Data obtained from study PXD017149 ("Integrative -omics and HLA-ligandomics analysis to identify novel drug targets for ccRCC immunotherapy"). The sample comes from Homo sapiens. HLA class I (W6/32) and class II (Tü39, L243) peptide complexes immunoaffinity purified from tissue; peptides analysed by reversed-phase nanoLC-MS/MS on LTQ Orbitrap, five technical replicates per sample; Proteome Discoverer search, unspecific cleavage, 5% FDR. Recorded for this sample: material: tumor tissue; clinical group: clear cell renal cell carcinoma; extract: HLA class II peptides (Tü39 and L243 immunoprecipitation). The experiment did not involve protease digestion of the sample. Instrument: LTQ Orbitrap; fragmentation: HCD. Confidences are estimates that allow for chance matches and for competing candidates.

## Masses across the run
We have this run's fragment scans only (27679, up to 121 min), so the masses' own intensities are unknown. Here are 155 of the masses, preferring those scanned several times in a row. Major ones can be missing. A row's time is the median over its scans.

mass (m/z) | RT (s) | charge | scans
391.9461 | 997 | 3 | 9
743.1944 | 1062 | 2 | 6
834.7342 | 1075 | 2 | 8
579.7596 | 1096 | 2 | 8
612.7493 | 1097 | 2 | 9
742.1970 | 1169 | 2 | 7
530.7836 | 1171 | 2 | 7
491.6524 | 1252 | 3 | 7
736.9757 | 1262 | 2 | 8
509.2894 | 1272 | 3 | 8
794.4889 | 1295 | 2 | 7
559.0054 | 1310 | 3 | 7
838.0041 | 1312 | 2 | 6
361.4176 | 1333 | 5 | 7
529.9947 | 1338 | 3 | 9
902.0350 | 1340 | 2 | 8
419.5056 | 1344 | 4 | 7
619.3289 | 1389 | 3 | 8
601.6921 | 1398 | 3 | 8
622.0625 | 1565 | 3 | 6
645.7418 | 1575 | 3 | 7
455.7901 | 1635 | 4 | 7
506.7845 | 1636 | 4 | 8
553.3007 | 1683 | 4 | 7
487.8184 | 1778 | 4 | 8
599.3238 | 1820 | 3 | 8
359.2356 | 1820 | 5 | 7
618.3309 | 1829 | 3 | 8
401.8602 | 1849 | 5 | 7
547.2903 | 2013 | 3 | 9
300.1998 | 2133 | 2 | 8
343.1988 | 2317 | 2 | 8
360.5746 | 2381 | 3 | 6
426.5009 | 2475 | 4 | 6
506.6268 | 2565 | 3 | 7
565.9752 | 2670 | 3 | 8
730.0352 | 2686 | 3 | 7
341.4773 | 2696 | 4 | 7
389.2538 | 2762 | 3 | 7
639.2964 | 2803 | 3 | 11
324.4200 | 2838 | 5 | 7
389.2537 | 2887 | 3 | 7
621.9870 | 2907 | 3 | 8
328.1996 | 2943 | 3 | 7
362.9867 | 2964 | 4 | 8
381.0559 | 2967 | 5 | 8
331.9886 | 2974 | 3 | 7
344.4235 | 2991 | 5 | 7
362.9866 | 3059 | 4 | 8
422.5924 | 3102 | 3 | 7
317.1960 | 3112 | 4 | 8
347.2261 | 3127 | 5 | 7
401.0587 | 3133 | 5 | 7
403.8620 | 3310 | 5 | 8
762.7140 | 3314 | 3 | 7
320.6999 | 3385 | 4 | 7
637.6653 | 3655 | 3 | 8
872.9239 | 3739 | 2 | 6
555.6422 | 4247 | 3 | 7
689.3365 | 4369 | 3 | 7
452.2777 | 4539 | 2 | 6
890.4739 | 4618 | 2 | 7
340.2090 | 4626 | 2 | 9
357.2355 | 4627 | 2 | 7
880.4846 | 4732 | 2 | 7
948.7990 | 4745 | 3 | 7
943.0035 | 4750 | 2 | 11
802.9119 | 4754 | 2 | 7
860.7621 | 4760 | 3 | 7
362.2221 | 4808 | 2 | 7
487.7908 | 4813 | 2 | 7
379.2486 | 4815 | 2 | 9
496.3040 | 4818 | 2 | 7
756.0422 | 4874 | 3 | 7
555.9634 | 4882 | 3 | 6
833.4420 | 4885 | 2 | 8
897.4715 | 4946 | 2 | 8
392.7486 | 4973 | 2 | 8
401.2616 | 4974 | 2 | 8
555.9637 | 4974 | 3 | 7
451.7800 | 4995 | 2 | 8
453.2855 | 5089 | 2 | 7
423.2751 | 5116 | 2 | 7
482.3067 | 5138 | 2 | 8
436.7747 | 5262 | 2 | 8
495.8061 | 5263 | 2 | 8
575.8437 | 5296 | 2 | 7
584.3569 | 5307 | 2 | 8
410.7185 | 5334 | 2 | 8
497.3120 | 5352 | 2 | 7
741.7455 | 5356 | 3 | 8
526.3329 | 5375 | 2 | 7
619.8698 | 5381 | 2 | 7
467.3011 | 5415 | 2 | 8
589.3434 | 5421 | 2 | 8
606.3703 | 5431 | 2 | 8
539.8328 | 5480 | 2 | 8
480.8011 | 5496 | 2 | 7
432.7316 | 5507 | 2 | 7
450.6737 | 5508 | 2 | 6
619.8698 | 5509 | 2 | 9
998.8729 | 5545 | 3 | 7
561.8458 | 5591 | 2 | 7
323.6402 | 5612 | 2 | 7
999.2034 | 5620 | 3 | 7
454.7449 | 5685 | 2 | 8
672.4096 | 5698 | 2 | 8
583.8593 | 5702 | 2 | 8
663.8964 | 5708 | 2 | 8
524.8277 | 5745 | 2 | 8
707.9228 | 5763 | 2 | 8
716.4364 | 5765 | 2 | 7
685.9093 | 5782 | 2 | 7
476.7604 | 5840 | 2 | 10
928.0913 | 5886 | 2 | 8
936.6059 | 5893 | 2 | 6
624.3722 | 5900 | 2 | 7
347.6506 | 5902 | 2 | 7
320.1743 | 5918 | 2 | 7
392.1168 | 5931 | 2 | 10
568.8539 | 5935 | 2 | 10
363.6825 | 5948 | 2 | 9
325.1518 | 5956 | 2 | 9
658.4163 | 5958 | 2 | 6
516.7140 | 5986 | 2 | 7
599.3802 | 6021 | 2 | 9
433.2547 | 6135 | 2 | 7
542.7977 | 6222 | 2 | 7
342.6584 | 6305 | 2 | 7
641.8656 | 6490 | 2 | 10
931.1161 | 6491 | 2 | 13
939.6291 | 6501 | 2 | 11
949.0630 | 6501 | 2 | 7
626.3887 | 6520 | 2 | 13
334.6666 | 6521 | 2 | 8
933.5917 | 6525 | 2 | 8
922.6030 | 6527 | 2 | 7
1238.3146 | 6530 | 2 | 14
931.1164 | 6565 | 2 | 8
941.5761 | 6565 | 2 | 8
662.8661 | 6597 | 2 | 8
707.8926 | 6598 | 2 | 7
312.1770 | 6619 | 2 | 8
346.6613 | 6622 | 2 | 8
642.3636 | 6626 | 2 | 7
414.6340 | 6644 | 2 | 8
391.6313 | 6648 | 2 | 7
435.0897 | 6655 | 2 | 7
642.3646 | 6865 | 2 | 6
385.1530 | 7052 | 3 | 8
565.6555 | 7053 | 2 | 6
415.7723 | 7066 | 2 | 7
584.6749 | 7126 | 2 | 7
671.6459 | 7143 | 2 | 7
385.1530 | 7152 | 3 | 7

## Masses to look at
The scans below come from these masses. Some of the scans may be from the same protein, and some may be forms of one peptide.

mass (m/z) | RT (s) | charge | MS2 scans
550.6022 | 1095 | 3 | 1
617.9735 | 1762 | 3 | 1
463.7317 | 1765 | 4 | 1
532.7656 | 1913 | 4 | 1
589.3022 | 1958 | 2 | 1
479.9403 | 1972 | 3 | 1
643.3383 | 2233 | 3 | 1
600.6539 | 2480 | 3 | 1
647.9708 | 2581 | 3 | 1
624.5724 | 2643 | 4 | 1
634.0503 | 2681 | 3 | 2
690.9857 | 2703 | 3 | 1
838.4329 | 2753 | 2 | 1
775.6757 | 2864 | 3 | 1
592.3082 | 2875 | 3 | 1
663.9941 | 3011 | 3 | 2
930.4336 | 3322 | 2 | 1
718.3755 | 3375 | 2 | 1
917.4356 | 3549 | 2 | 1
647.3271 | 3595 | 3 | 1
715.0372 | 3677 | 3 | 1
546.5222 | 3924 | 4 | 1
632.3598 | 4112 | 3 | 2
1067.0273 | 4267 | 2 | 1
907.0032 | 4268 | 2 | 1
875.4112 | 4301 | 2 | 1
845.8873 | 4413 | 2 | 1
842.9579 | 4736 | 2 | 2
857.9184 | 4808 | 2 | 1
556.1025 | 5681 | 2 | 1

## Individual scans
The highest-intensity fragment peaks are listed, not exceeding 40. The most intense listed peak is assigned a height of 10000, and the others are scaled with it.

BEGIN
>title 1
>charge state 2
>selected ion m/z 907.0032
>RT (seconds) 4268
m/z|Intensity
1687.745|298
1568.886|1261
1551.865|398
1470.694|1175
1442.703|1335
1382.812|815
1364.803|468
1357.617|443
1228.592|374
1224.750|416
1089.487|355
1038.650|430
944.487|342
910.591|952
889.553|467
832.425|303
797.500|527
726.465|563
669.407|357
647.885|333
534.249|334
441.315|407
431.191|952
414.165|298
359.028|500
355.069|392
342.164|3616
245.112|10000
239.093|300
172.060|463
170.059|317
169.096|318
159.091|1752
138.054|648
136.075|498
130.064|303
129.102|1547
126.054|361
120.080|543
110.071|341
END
Putative IDs:
1. KLAKWVAIQSVSAWPE	confident
Protein: Cytosolic non-specific dipeptidase (CNDP2, Q96KP4)
Annotated peaks:
y2: 245.112
imm(W): 159.091
b14: 1568.886
y3: 431.191
b8: 910.591
b13: 1382.812
b6: 726.465
b7: 797.500
b13-H2O: 1364.803
b9: 1038.650
b11: 1224.750
b4: 441.315
b14-NH3: 1551.865
b12-NH3²⁺: 647.885

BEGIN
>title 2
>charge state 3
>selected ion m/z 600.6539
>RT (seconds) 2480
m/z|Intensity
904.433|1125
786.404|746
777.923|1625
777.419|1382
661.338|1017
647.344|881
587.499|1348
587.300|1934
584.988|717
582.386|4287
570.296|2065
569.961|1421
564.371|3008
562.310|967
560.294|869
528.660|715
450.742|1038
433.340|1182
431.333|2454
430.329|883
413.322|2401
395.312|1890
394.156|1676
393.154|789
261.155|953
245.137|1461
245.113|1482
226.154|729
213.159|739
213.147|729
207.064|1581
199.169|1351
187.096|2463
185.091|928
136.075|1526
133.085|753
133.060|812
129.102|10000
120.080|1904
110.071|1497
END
Putative IDs:
1. DPSKNKIIADADATVKN	fairly confident
Protein: Laminin subunit alpha-2 (LAMA2, P24043)
Annotated peaks:
y9: 904.433
b13-H2O²⁺: 661.338
y16³⁺: 562.310
y2: 261.155
a2: 185.091
y6: 647.344
y1: 133.060

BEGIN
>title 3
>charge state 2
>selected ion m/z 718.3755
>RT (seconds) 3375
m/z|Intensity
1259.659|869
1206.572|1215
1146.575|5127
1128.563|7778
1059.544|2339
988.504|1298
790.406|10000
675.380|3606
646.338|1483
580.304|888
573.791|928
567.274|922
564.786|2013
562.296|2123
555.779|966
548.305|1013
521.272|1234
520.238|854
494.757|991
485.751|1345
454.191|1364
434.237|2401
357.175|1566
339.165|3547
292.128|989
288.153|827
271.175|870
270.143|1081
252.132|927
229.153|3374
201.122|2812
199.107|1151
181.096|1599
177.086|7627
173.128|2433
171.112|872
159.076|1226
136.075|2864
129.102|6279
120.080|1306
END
Putative IDs:
1. AAKYQLDPTASISA	confident
Protein: Non-selective voltage-gated ion channel VDAC2 (VDAC2, P45880)
Annotated peaks:
b7: 790.406
b11-H2O: 1128.563
y2: 177.086
b11: 1146.575
b6: 675.380
imm(Y): 136.075
SI internal: 201.122
SI-CO internal: 173.128
b4: 434.237
b10: 1059.544
b5: 562.296
b11-H2O²⁺: 564.786
PT-H2O internal: 181.096
QLD internal: 357.175
y7: 646.338
b9-H2O²⁺: 485.751
b9: 988.504
b10-H2O²⁺: 521.272
y2-H2O: 159.076
PT internal: 199.107
PTA internal: 270.143
b9²⁺: 494.757
YQ internal: 292.128
b11²⁺: 573.791
PTA-H2O internal: 252.132
PT-CO internal: 171.112
b3: 271.175
b12: 1259.659
YQLD internal: 520.238
SIS internal: 288.153

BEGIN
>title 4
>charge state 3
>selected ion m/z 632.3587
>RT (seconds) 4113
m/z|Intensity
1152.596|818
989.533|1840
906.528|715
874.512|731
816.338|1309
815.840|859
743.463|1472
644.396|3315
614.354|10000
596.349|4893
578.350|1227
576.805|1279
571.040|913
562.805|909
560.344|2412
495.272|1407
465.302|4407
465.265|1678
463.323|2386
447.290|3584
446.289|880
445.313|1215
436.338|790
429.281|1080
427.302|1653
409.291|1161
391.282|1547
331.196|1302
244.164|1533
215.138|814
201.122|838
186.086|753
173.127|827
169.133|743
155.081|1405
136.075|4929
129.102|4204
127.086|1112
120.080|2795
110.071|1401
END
Putative IDs:
1. KARLIYEDYVSILSPK	fairly confident
Protein: Regulator of G-protein signaling 19 (RGS19, P49795)
Annotated peaks:
imm(Y): 136.075
y1-H2O: 129.102
y6: 644.396
b8: 989.533
y2: 244.164
y7: 743.463
b8²⁺: 495.272
y3: 331.196
b9²⁺: 576.805
b9: 1152.596
b7: 874.512
y8: 906.528

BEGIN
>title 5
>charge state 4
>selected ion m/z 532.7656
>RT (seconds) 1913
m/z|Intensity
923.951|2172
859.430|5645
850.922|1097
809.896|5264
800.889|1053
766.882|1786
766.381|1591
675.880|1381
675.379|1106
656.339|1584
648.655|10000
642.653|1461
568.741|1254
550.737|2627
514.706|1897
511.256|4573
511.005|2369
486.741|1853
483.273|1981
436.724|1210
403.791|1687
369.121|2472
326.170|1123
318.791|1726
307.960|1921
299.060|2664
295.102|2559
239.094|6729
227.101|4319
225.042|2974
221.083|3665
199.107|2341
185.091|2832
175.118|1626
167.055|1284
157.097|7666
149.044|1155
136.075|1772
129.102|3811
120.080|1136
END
Putative IDs:
1. SPPEVSGYSYEKTERSRR	fairly confident
Protein: Microtubule-associated protein 1B (MAP1B, P46821)
Annotated peaks:
y16³⁺: 648.655
a2: 157.097
y14²⁺: 859.430
y13²⁺: 809.896
y12³⁺: 511.256
PE internal: 227.101
b2: 185.091
y17⁴⁺: 511.005
PE-CO internal: 199.107
y15²⁺: 923.951
y16⁴⁺: 486.741
y12²⁺ iso1: 766.882
imm(Y): 136.075
y1: 175.118
y12²⁺: 766.381
y10²⁺: 656.339
PEV internal: 326.170
y14-NH3²⁺: 850.922
y13-H2O²⁺: 800.889

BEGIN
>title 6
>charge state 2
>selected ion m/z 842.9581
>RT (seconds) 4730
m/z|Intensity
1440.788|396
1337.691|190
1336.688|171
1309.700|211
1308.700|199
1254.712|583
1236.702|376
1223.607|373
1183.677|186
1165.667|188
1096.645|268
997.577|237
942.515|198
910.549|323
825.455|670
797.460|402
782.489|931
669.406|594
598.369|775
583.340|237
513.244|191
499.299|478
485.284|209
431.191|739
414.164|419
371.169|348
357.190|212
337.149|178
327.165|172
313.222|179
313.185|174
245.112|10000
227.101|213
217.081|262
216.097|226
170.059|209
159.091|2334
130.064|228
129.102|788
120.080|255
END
Compared with scan 1, this peptide measures about 128.09 Da lighter. Shared peaks include scan 1's y2 and y3. Shifted by that mass: that scan's b4 to 313.222 (b3 here), b6 to 598.369 (b5 here), b7 to 669.406 (b6 here), b8 to 782.489 (b7 here), b9 to 910.549 (b8 here).
Putative IDs:
1. LAKWVAIQSVSAWPE	confident
Protein: Cytosolic non-specific dipeptidase (CNDP2, Q96KP4)
Annotated peaks:
y2: 245.112
imm(W): 159.091
b7: 782.489
b5: 598.369
y3: 431.191
b6: 669.406
b12: 1254.712
b4: 499.299
b13: 1440.788
b12-H2O: 1236.702
b8: 910.549
b10: 1096.645
b9: 997.577
b11-H2O²⁺: 583.340
QS internal: 216.097
y2-H2O: 227.101
WVA internal: 357.190
AKWV internal: 485.284
b11-H2O: 1165.667
b11: 1183.677
b3: 313.222
AIQ internal: 313.185

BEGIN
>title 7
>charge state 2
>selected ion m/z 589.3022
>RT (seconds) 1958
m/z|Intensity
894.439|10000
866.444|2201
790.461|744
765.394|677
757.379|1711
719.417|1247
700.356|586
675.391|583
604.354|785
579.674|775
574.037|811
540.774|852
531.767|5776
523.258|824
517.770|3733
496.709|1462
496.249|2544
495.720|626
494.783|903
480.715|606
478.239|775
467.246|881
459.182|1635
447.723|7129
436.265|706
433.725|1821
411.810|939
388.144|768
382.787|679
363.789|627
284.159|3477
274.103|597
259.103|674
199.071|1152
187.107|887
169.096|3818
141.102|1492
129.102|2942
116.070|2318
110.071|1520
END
Putative IDs:
1. [+42.0106]-SSGNAKIGHPAP	confident
Protein: Peroxiredoxin-1 (PRDX1, Q06830)
Annotated peaks:
b9: 894.439
b9²⁺: 447.723
b11²⁺: 531.767
y2-H2O: 169.096
y3: 284.159
b10²⁺: 496.249
y1: 116.070
a9: 866.444
b8: 757.379
b5: 459.182
imm(H): 110.071
y7: 719.417
b2-H2O: 199.071
y2: 187.107
b11-NH3²⁺: 523.258
y5: 478.239
b4: 388.144
y8: 790.461
KIGH internal: 436.265
SGN internal: 259.103
b3: 274.103
b7: 700.356

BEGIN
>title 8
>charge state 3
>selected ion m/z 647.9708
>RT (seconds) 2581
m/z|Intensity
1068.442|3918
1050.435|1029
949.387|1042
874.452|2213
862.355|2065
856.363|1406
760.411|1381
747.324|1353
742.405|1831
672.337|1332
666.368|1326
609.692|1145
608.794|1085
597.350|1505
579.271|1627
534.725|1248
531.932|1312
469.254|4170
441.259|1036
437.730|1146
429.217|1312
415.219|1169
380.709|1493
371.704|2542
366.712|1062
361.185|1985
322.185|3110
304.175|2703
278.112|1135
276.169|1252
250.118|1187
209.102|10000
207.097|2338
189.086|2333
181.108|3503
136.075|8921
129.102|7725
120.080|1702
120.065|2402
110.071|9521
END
Putative IDs:
1. HALFKYNPDEKNYDST	confident
Protein: Disintegrin and metalloproteinase domain-containing protein 28 (ADAM28, Q9UKQ2)
Annotated peaks:
b2: 209.102
imm(H): 110.071
imm(Y): 136.075
b4: 469.254
y9: 1068.442
a2: 181.108
b3: 322.185
b3-H2O: 304.175
b6-H2O²⁺: 371.704
y1: 120.065
y2: 207.097
y2-H2O: 189.086
b7: 874.452
b6-H2O: 742.405
imm(F): 120.080
b5: 597.350
b6²⁺: 380.709
y7: 856.363
b6: 760.411
PDEKNY internal: 747.324
b11²⁺: 672.337
b7-NH3²⁺: 429.217
FK internal: 276.169
y9²⁺: 534.725
YN-CO internal: 250.118
b7²⁺: 437.730
YN internal: 278.112
a4: 441.259
y9-H2O: 1050.435

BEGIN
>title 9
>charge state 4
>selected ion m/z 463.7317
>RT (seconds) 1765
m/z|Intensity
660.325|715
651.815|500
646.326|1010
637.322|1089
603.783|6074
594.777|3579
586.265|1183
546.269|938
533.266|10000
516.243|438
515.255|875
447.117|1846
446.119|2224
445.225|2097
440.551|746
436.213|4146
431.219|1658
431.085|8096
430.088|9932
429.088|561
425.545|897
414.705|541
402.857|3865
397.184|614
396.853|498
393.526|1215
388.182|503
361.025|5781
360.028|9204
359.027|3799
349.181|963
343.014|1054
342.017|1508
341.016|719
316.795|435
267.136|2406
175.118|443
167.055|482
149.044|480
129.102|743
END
Putative IDs:
1. DRRERDYTNLPSSSR	confident
Protein: Macrophage colony-stimulating factor 1 receptor (CSF1R, P07333)
Annotated peaks:
y5: 533.266
b9²⁺: 603.783
y4: 436.213
b9³⁺: 402.857
b9-H2O²⁺: 594.777
y5²⁺: 267.136
y8²⁺: 431.219
y3: 349.181
y5-H2O: 515.255
b10³⁺: 440.551
b10²⁺: 660.325
b6²⁺: 414.705
b10-NH3²⁺: 651.815
y1: 175.118
y5-NH3: 516.243

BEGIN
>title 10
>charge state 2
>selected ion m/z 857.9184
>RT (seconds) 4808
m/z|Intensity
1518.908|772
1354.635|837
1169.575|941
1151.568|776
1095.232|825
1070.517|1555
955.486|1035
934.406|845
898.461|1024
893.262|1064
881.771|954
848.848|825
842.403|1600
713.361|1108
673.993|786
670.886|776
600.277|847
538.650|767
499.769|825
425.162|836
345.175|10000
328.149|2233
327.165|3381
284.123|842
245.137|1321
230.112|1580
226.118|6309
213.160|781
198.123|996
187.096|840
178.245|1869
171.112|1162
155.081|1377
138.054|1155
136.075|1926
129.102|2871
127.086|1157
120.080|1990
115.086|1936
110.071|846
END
Putative IDs:
1. GPPSNFLEIDVSNPQT	confident
Protein: Sorting nexin-3 (SNX3, O60493)
Annotated peaks:
y3: 345.175
PQ internal: 226.118
y3-H2O: 327.165
y3-NH3: 328.149
imm(F): 120.080
b8: 842.403
y2-H2O: 230.112
b10: 1070.517
b2: 155.081
a2: 127.086
b7: 713.361
b9: 955.486
PQ-CO internal: 198.123
b11: 1169.575
b6: 600.277
b11-H2O: 1151.568

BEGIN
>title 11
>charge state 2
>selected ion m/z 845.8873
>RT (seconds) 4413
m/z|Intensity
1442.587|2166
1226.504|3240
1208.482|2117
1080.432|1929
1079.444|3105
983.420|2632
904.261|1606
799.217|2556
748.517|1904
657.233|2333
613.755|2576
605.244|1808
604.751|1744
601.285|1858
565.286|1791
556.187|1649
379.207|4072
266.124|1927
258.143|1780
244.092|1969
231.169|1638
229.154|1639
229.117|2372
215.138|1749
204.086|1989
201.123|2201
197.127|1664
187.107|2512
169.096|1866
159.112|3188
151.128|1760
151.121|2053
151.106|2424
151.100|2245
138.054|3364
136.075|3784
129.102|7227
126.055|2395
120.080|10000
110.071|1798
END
Putative IDs:
1. QHIWESDSNEFSVI	fairly confident
Protein: Endoplasmin (HSP90B1, P14625)
Annotated peaks:
imm(F): 120.080
b3: 379.207
b10: 1226.504
SV-CO internal: 159.112
b9-H2O: 1079.444
b8: 983.420
b10²⁺: 613.755
SV internal: 187.107
b12-H2O: 1442.587
b10-H2O: 1208.482
NE internal: 244.092
b9-NH3: 1080.432
b2: 266.124
SV-H2O internal: 169.096
b10-NH3²⁺: 605.244
imm(H): 110.071
b4: 565.286
b10-H2O²⁺: 604.751
y2: 231.169

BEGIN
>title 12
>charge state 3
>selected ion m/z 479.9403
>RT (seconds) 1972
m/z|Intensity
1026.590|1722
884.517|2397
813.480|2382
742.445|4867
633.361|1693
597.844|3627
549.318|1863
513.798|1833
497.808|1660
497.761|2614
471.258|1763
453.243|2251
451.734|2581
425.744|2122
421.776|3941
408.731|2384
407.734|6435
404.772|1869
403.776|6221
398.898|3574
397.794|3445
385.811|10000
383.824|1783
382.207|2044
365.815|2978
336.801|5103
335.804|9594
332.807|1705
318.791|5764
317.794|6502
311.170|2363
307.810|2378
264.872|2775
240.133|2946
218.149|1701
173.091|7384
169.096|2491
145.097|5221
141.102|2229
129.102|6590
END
Putative IDs:
1. TAAPAAAAAPAKVEAK	confident
Protein: Large ribosomal subunit protein uL10 (RPLP0, P05388) (or a close relative)
Annotated peaks:
b2: 173.091
y1-H2O: 129.102
a2: 145.097
y7: 742.445
y13²⁺: 597.844
y13³⁺: 398.898
AAP internal: 240.133
y9: 884.517
y8: 813.480
AAPA internal: 311.170
PAAAAA internal: 453.243
PAAAA internal: 382.207
y12²⁺: 549.318
y11²⁺: 513.798
y11: 1026.590
y2: 218.149
y14²⁺: 633.361

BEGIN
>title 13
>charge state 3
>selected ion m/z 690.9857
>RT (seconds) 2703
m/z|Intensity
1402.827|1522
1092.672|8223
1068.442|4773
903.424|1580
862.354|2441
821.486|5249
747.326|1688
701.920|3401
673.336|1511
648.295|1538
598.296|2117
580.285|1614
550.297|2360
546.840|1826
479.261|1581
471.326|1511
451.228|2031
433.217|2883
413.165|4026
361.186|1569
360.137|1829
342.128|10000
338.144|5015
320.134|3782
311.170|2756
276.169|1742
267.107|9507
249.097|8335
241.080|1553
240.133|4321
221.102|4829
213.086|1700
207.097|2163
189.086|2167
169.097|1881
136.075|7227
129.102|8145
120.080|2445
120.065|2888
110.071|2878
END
Compared with scan 8, the neutral mass is about 129.04 Da heavier. Recurring here: that scan's y1, y2 and y9. Shifted by that mass: that scan's b2 to 338.144 (b3 here), b3 to 451.228 (b4 here), b4 to 598.296 (b5 here).
Putative IDs:
1. EHALFKYNPDEKNYDST	fairly confident
Protein: Disintegrin and metalloproteinase domain-containing protein 28 (ADAM28, Q9UKQ2)
Annotated peaks:
PDE internal: 342.128
b2: 267.107
b2-H2O: 249.097
imm(Y): 136.075
b3: 338.144
y9: 1068.442
b3-H2O: 320.134
y1: 120.065
b4-H2O: 433.217
imm(H): 110.071
imm(F): 120.080
y2-H2O: 189.086
y2: 207.097
b5: 598.296
b4: 451.228
FK internal: 276.169
PD internal: 213.086
PDEKNY internal: 747.326
b5-H2O: 580.285

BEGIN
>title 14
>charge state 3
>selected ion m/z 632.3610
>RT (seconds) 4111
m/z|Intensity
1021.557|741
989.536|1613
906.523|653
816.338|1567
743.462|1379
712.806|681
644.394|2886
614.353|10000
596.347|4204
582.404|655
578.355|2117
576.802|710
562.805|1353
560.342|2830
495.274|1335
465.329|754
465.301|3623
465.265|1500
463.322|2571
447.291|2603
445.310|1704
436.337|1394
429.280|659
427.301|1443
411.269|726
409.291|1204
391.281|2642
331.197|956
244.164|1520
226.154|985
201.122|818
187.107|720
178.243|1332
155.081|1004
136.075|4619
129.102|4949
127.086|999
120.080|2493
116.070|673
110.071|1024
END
Same precursor as scan 4 and at about the same time. Recurring here: that scan's b8, b8²⁺, b9²⁺, y2, y3, y6, y7 and y8.
Putative IDs:
1. KARLIYEDYVSILSPK	fairly confident
Protein: Regulator of G-protein signaling 19 (RGS19, P49795)
Annotated peaks:
y1-H2O: 129.102
imm(Y): 136.075
y6: 644.394
b8: 989.536
y2: 244.164
y7: 743.462
b8²⁺: 495.274
y2-H2O: 226.154
y3: 331.197
y9: 1021.557
b9²⁺: 576.802
b5: 582.404
y8: 906.523

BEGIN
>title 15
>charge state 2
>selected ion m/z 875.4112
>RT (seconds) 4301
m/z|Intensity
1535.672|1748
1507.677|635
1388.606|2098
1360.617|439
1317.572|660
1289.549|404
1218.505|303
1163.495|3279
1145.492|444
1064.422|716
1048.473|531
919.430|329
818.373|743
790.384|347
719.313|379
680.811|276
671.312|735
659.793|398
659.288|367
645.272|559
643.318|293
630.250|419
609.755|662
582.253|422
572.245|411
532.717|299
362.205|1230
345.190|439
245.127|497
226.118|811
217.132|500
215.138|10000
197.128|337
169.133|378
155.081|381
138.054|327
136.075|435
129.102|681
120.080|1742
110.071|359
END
Putative IDs:
1. VPSSYHFTEDPGAFPV	confident
Protein: Endoplasmic reticulum aminopeptidase 2 (ERAP2, Q6P179)
Annotated peaks:
y2: 215.138
b10: 1163.495
b13: 1388.606
b14: 1535.672
imm(F): 120.080
y3: 362.205
PGA internal: 226.118
b7: 818.373
b6: 671.312
b12: 1317.572
a14: 1507.677
b9: 1048.473
FP-CO internal: 217.132
FP internal: 245.127
b10-H2O: 1145.492
a13: 1360.617
imm(Y): 136.075
b10²⁺: 582.253
PSSYH internal: 572.245
b12²⁺ iso1: 659.793
PG internal: 155.081
PSSYHF internal: 719.313
a2: 169.133
b12²⁺: 659.288
imm(H): 110.071
a7: 790.384
b2: 197.128
b8: 919.430
a6: 643.318

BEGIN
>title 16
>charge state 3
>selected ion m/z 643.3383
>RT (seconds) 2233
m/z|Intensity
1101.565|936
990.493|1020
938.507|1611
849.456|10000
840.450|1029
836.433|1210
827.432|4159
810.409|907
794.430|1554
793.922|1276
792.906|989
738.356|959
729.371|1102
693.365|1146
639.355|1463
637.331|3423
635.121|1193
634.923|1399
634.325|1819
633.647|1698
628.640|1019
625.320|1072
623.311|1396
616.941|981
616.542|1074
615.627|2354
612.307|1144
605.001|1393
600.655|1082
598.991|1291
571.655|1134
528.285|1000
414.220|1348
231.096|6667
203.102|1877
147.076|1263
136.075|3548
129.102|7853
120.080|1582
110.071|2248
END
Putative IDs:
1. EKYRVVYYPTRGGKPD	tentative
Protein: Collagen alpha-1(XIV) chain (COL14A1, Q05707), if the peptide is right
Annotated peaks:
b14²⁺: 849.456
y2: 231.096
y8: 827.432
imm(Y): 136.075
p-H2O³⁺: 637.331
b7: 938.507
y8²⁺: 414.220
y6-NH3: 612.307
b14-H2O²⁺: 840.450
y9: 990.493
b8: 1101.565
y8-NH3: 810.409

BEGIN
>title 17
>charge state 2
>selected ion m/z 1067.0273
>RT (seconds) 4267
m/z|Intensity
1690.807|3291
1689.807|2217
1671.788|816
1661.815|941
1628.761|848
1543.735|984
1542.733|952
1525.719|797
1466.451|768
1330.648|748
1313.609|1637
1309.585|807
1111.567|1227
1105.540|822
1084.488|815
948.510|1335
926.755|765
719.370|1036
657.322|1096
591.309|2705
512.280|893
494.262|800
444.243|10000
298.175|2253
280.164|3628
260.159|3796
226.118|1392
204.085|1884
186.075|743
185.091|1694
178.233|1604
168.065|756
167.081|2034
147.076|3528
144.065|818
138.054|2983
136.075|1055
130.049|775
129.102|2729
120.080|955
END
Putative IDs:
1. KTPQGPPEIYSDTQFPSLQ	confident
Protein: Protein CDV3 homolog (CDV3, Q9UKY7)
Annotated peaks:
y4: 444.243
y2: 260.159
PSL-H2O internal: 280.164
y1: 147.076
b15 iso1: 1690.807
y5: 591.309
PSL internal: 298.175
b15: 1689.807
PS-H2O internal: 167.081
PS internal: 185.091
PQ internal: 226.118
b9: 948.510
b10: 1111.567
b12²⁺: 657.322
imm(Y): 136.075
y6: 719.370
b14 iso1: 1543.735
imm(F): 120.080
b14: 1542.733
a15: 1661.815
b5: 512.280
b15-H2O: 1671.788
b14-NH3: 1525.719
y1-NH3: 130.049

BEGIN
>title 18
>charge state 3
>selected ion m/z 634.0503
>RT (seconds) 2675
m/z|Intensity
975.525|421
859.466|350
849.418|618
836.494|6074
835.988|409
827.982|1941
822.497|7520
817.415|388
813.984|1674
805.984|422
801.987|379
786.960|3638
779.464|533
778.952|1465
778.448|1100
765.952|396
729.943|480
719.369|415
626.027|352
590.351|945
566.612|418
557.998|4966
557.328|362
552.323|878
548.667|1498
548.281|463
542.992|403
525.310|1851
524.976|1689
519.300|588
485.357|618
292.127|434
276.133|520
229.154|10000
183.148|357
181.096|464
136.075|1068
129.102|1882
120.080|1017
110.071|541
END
Putative IDs:
1. NIRHRRGEKVVINVPI	tentative
Protein: Glutamate--cysteine ligase catalytic subunit (GCLC, P48506), if the peptide is right
Annotated peaks:
y2: 229.154
b14²⁺: 836.494
b13²⁺: 786.960
b14-NH3²⁺: 827.982
b13-NH3²⁺ iso1: 778.952
b13-NH3²⁺: 778.448
imm(H): 110.071
b12²⁺: 729.943

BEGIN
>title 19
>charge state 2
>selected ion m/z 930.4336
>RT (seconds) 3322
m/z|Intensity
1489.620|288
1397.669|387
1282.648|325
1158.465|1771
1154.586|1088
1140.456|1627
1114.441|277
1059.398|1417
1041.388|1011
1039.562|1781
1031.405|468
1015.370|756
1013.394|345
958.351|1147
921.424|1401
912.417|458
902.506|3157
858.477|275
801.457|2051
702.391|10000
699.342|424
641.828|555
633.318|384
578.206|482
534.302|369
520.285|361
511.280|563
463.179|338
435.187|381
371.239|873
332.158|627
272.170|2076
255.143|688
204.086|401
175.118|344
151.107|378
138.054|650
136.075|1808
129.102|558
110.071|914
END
Putative IDs:
1. [-17.0265]-QSTYDQDHTVPAYVPR	confident
Protein: Target of Nesh-SH3 (ABI3BP, Q7Z7G0)
Annotated peaks:
y6: 702.391
y8: 902.506
y2: 272.170
y7: 801.457
imm(Y): 136.075
y9: 1039.562
b10: 1158.465
b10-H2O: 1140.456
b9: 1059.398
p-H2O²⁺: 921.424
b8: 958.351
y10: 1154.586
b9-H2O: 1041.388
imm(H): 110.071
y3: 371.239
y2-NH3: 255.143
PAY internal: 332.158
y9-H2O²⁺: 511.280
y11²⁺: 641.828
b5: 578.206
a9: 1031.405
y12²⁺: 699.342
y12: 1397.669
y11-NH3²⁺: 633.318
a4: 435.187
y4: 534.302
y9²⁺: 520.285
y1: 175.118
b4: 463.179
y11: 1282.648
b13: 1489.620

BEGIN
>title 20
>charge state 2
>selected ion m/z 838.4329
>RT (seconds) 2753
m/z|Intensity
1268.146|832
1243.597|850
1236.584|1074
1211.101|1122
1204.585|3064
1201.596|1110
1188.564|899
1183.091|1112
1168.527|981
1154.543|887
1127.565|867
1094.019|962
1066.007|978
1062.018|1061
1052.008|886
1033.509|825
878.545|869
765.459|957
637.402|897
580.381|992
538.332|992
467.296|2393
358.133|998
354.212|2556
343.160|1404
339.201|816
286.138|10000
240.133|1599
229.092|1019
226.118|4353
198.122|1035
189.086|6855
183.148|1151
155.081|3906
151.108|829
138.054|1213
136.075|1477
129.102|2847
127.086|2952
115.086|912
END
Putative IDs: unidentified

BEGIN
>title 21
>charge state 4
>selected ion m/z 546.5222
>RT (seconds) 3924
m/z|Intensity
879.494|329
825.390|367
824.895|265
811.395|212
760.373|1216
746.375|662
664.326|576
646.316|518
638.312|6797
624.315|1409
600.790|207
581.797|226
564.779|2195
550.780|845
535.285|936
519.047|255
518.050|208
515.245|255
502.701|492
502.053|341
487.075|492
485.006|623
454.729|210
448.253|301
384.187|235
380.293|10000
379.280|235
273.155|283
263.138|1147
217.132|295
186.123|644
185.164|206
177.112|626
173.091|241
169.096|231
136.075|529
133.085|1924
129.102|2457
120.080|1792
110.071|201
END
Putative IDs:
1. WGREERQSVFPFESGKPF	fairly confident
Protein: Galectin-3 (LGALS3, P17931)
Annotated peaks:
b10²⁺: 638.312
b9²⁺: 564.779
imm(F): 120.080
b12²⁺: 760.373
y2: 263.138
y5: 535.285
GK internal: 186.123
y6: 664.326
y6-H2O: 646.316
b13²⁺ iso1: 825.390
y4: 448.253
SGK internal: 273.155
b13²⁺: 824.895
b8²⁺: 515.245
y7: 811.395
y8²⁺: 454.729

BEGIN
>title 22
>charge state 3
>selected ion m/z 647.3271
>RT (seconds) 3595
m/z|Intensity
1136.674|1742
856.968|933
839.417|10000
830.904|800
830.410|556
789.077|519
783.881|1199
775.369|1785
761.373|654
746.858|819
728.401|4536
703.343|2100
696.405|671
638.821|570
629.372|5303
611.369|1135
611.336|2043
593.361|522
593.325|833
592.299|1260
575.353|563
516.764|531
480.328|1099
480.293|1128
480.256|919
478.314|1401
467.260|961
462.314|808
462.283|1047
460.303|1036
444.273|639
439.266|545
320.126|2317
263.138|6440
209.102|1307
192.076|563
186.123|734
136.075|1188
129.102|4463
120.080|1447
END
Compared with scan 21, the neutral mass is about 243.10 Da lighter. Shared peaks include that scan's y2. Shifted by that mass, divided by the ion's charge: that scan's b10²⁺ to 516.764 (b8²⁺ here), b12²⁺ to 638.821 (b10²⁺ here), b13²⁺ to 703.343 (b11²⁺ here).
Putative IDs:
1. REERQSVFPFESGKPF	fairly confident
Protein: Galectin-3 (LGALS3, P17931)
Annotated peaks:
b14²⁺: 839.417
y2: 263.138
b11²⁺: 703.343
b13²⁺: 775.369
imm(F): 120.080
b12²⁺: 746.858
b14-NH3²⁺: 830.904
b10²⁺: 638.821
b14-H2O²⁺: 830.410
b8²⁺: 516.764

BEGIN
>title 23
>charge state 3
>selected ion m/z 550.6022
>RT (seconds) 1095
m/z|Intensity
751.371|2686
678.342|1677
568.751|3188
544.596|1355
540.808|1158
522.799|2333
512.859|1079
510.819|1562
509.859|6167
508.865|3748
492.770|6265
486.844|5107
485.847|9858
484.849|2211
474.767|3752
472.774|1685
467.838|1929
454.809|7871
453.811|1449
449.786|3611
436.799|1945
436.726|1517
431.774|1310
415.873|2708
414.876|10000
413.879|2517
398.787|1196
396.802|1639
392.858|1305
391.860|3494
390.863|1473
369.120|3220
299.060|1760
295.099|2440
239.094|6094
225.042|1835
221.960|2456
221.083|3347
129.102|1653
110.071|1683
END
Putative IDs: no confident match

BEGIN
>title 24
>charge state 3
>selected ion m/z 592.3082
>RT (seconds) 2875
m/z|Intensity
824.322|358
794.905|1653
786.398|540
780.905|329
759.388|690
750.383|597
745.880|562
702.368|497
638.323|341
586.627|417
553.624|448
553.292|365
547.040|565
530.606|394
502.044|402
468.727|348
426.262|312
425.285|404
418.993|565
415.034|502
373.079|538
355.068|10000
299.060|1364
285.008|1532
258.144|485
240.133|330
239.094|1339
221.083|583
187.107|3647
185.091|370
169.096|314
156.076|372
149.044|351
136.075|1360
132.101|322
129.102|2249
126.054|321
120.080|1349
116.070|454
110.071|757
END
Putative IDs:
1. SNLRKAFEEAEKNAPA	fairly confident
Protein: Transitional endoplasmic reticulum ATPase (VCP, P55072)
Annotated peaks:
y2: 187.107
b14²⁺: 794.905
imm(F): 120.080
b13²⁺: 759.388
b13-H2O²⁺: 750.383
b14-NH3²⁺: 786.398
b12²⁺: 702.368
y3: 258.144
p-NH3³⁺: 586.627
b11²⁺: 638.323
y3-H2O: 240.133
y2-H2O: 169.096

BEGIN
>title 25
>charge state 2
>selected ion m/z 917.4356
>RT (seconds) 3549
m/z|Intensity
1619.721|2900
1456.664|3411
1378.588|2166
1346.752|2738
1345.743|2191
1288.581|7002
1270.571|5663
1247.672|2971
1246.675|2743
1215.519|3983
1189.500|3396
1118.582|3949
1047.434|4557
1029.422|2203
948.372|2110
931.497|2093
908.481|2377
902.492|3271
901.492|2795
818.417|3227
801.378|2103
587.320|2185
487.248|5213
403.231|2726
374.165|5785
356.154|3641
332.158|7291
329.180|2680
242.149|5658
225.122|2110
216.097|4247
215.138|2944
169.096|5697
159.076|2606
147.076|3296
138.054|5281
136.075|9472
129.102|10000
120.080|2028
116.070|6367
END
Putative IDs:
1. IQSTYDQDHTVPAYVP	fairly confident
Protein: Target of Nesh-SH3 (ABI3BP, Q7Z7G0)
Annotated peaks:
imm(Y): 136.075
PAY internal: 332.158
b11: 1288.581
y1: 116.070
b11-H2O: 1270.571
b2: 242.149
b13: 1456.664
b10: 1189.500
y2: 215.138
b14: 1619.721
b3: 329.180
b2-NH3: 225.122

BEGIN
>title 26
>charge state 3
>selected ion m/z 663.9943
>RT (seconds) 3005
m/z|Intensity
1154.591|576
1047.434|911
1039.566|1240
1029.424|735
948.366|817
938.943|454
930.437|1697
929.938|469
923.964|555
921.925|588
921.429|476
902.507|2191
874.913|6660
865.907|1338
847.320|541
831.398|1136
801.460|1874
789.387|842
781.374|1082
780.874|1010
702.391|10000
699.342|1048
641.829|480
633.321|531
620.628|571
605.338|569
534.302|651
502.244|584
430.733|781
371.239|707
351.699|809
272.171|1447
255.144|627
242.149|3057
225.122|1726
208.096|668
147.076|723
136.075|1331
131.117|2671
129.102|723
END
Compared with scan 25, this peptide measures about 156.10 Da heavier. The peaks in common include that scan's b2. Moved by the same mass: that scan's y1 to 272.171 (y2 here), y2 to 371.239 (y3 here).
Putative IDs:
1. IQSTYDQDHTVPAYVPR	confident
Protein: Target of Nesh-SH3 (ABI3BP, Q7Z7G0)
Annotated peaks:
y6: 702.391
y15²⁺: 874.913
b2: 242.149
y8: 902.507
y7: 801.460
b2-NH3: 225.122
y16-NH3²⁺: 930.437
y2: 272.171
y15-H2O²⁺: 865.907
imm(Y): 136.075
y9: 1039.566
y14²⁺: 831.398
y13²⁺ iso1: 781.374
y12²⁺: 699.342
y13²⁺: 780.874
y6²⁺: 351.699
y3: 371.239
y4: 534.302
y2-NH3: 255.144
y10: 1154.591
y5: 605.338
y11-NH3²⁺: 633.321
y11²⁺: 641.829
y16-H2O²⁺: 929.938
y16²⁺: 938.943

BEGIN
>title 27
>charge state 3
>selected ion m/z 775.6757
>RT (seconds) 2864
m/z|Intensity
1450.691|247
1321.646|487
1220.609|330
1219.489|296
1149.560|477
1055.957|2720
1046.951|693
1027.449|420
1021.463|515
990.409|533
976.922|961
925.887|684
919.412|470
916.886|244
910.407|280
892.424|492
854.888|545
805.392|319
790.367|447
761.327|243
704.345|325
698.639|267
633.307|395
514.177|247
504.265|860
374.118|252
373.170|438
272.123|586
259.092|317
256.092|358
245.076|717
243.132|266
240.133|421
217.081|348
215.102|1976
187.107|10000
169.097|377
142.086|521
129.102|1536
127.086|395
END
Putative IDs:
1. DVGTDEEEETAKESTAEKDEL	confident
Protein: Endoplasmin (HSP90B1, P14625)
Annotated peaks:
a2: 187.107
y19²⁺: 1055.957
b2: 215.102
y17²⁺: 976.922
y4: 504.265
DE internal: 245.076
y19-H2O²⁺: 1046.951
b3: 272.123
y15²⁺: 854.888
y9: 1021.463
y8: 892.424
y12: 1321.646
y10: 1149.560
y16²⁺: 919.412
y14²⁺: 790.367
b4: 373.170
y18²⁺: 1027.449
y5: 633.307
TD internal: 217.081
y6: 704.345
y7: 805.392
EE internal: 259.092
y16-H2O²⁺: 910.407
y2-H2O: 243.132
DEE internal: 374.118
y13: 1450.691

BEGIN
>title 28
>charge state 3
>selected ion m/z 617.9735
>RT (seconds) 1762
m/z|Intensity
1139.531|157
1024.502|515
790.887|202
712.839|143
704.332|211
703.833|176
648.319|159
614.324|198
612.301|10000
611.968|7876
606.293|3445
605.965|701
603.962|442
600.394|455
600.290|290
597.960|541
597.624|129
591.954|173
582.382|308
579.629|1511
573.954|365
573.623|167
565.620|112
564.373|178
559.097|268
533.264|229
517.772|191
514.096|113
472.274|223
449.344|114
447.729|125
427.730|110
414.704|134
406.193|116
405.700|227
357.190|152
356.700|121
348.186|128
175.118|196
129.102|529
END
The same neutral mass as scan 9, in a different charge state and at about the same time. Shared peaks include scan 9's b6²⁺, y1 and y5.
Putative IDs:
1. DRRERDYTNLPSSSR	confident
Protein: Macrophage colony-stimulating factor 1 receptor (CSF1R, P07333)
Annotated peaks:
p-NH3³⁺: 612.301
p-H2O³⁺: 611.968
y14³⁺: 579.629
y9: 1024.502
y5: 533.264
b6-H2O²⁺: 405.700
y12-NH3²⁺: 704.332
y13²⁺: 790.887
y1: 175.118
y12-H2O²⁺: 703.833
y11²⁺: 648.319
y10: 1139.531
b5²⁺: 357.190
y12²⁺: 712.839
b6²⁺: 414.704
b5-H2O²⁺: 348.186
b6-NH3²⁺: 406.193

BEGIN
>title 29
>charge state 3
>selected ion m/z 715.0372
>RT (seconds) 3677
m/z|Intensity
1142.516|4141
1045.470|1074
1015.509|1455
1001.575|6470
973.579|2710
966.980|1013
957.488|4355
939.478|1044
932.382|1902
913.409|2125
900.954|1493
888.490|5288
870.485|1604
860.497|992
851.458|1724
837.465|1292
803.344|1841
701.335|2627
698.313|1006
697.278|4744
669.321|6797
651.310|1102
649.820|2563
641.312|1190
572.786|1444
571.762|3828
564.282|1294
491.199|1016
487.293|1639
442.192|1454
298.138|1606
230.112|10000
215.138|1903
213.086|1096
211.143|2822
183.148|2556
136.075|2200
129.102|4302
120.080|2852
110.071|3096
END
Putative IDs:
1. LPSFRVSTLPLESHHPDPN	confident
Protein: Microtubule-associated serine/threonine-protein kinase 4 (MAST4, O15021)
Annotated peaks:
y2: 230.112
b9: 1001.575
b8: 888.490
b17²⁺: 957.488
y10: 1142.516
y10²⁺: 571.762
imm(H): 110.071
imm(F): 120.080
b2: 211.143
a9: 973.579
PLESHH internal: 701.335
a2: 183.148
TL internal: 215.138
y8: 932.382
y7: 803.344
b15²⁺: 851.458
b8-H2O: 870.485
y18²⁺: 1015.509
y4: 442.192
y2-NH3: 213.086
y9: 1045.470
ESHH internal: 491.199
y17²⁺: 966.980
a8: 860.497

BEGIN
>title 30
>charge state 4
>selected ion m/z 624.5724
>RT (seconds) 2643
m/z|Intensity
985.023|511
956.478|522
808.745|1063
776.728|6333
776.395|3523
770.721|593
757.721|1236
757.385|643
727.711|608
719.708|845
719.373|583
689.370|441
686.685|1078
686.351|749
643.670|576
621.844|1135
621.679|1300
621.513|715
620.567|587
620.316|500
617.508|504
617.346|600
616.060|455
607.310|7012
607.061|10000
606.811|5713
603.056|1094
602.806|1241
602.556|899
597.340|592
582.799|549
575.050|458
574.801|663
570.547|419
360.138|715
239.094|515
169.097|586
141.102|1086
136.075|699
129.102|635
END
Putative IDs:
1. APGNVEKYRVVYYPTRGGKPDE	fairly confident
Protein: Collagen alpha-1(XIV) chain (COL14A1, Q05707)
Annotated peaks:
y21⁴⁺ iso1: 607.061
y21⁴⁺ iso2: 607.310
y20³⁺ iso1: 776.728
y21⁴⁺: 606.811
y20³⁺: 776.395
y19³⁺ iso1: 757.721
a2: 141.102
y17³⁺ iso1: 686.685
y21³⁺: 808.745
y18³⁺ iso1: 719.708
y17³⁺: 686.351
y3: 360.138
imm(Y): 136.075
y19³⁺: 757.385
p-NH3⁴⁺ iso1: 620.567
b2: 169.097
y18³⁺: 719.373
y9: 956.478
p-NH3⁴⁺: 620.316

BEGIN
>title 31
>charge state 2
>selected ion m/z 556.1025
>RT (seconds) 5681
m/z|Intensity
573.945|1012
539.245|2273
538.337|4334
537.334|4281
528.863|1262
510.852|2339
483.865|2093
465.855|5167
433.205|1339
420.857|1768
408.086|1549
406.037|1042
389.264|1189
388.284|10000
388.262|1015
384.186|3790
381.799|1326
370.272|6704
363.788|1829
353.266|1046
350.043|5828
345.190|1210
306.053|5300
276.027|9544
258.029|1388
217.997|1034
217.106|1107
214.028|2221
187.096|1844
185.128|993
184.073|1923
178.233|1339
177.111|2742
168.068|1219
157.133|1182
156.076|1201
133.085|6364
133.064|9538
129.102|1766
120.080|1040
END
Putative IDs: no confident match

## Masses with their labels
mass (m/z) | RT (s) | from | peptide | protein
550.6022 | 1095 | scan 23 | unknown | -
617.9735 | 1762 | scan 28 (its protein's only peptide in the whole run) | DRRERDYTNLPSSSR | CSF1R (rests on one peptide)
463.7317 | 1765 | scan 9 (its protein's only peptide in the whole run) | DRRERDYTNLPSSSR | CSF1R (rests on one peptide)
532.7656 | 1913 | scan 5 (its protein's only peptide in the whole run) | SPPEVSGYSYEKTERSRR | MAP1B (rests on one peptide)
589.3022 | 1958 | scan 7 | [+42.0106]-SSGNAKIGHPAP | PRDX1
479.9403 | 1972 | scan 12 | TAAPAAAAAPAKVEAK | RPLP0 (or a close relative)
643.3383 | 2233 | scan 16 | EKYRVVYYPTRGGKPD (uncertain) | COL14A1, if the peptide is right
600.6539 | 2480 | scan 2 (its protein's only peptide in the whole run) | DPSKNKIIADADATVKN | LAMA2 (rests on one peptide)
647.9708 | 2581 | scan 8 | HALFKYNPDEKNYDST | ADAM28
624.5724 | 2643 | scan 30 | APGNVEKYRVVYYPTRGGKPDE | COL14A1
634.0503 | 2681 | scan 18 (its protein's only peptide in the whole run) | NIRHRRGEKVVINVPI (uncertain) | GCLC, if the peptide is right (rests on one peptide)
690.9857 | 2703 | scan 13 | EHALFKYNPDEKNYDST | ADAM28
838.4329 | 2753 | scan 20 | unknown | -
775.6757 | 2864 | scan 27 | DVGTDEEEETAKESTAEKDEL | HSP90B1
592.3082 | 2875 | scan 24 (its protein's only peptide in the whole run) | SNLRKAFEEAEKNAPA | VCP (rests on one peptide)
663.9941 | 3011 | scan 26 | IQSTYDQDHTVPAYVPR | ABI3BP
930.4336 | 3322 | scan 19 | [-17.0265]-QSTYDQDHTVPAYVPR | ABI3BP
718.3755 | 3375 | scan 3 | AAKYQLDPTASISA | VDAC2
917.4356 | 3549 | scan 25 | IQSTYDQDHTVPAYVP | ABI3BP
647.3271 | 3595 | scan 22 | REERQSVFPFESGKPF | LGALS3
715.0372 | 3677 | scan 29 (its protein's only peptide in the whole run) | LPSFRVSTLPLESHHPDPN | MAST4 (rests on one peptide)
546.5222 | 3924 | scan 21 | WGREERQSVFPFESGKPF | LGALS3
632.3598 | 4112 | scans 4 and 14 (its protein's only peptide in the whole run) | KARLIYEDYVSILSPK | RGS19 (rests on one peptide)
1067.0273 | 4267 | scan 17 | KTPQGPPEIYSDTQFPSLQ | CDV3
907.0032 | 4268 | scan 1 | KLAKWVAIQSVSAWPE | CNDP2
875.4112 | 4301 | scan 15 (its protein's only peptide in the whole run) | VPSSYHFTEDPGAFPV | ERAP2 (rests on one peptide)
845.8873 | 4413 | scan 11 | QHIWESDSNEFSVI | HSP90B1
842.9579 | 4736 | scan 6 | LAKWVAIQSVSAWPE | CNDP2
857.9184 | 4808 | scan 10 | GPPSNFLEIDVSNPQT | SNX3
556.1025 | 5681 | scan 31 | unknown | -

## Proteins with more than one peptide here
- Scans 1 and 6: 2 peptides of Cytosolic non-specific dipeptidase (CNDP2, Q96KP4). These scans cover residues 21-36 of its 475 residues.
- Scans 8 and 13: 2 peptides of Disintegrin and metalloproteinase domain-containing protein 28 (ADAM28, Q9UKQ2). These scans cover residues 152-168 of its 775 residues.
- Scans 11 and 27: 2 peptides of Endoplasmin (HSP90B1, P14625). These scans cover residues 220-233 and 783-803 of its 803 residues.
- Scans 19, 25 and 26: 3 peptides of Target of Nesh-SH3 (ABI3BP, Q7Z7G0). These scans cover residues 222-238 of its 1068 residues.
- Scans 21 and 22: 2 peptides of Galectin-3 (LGALS3, P17931). These scans cover residues 181-198 of its 250 residues.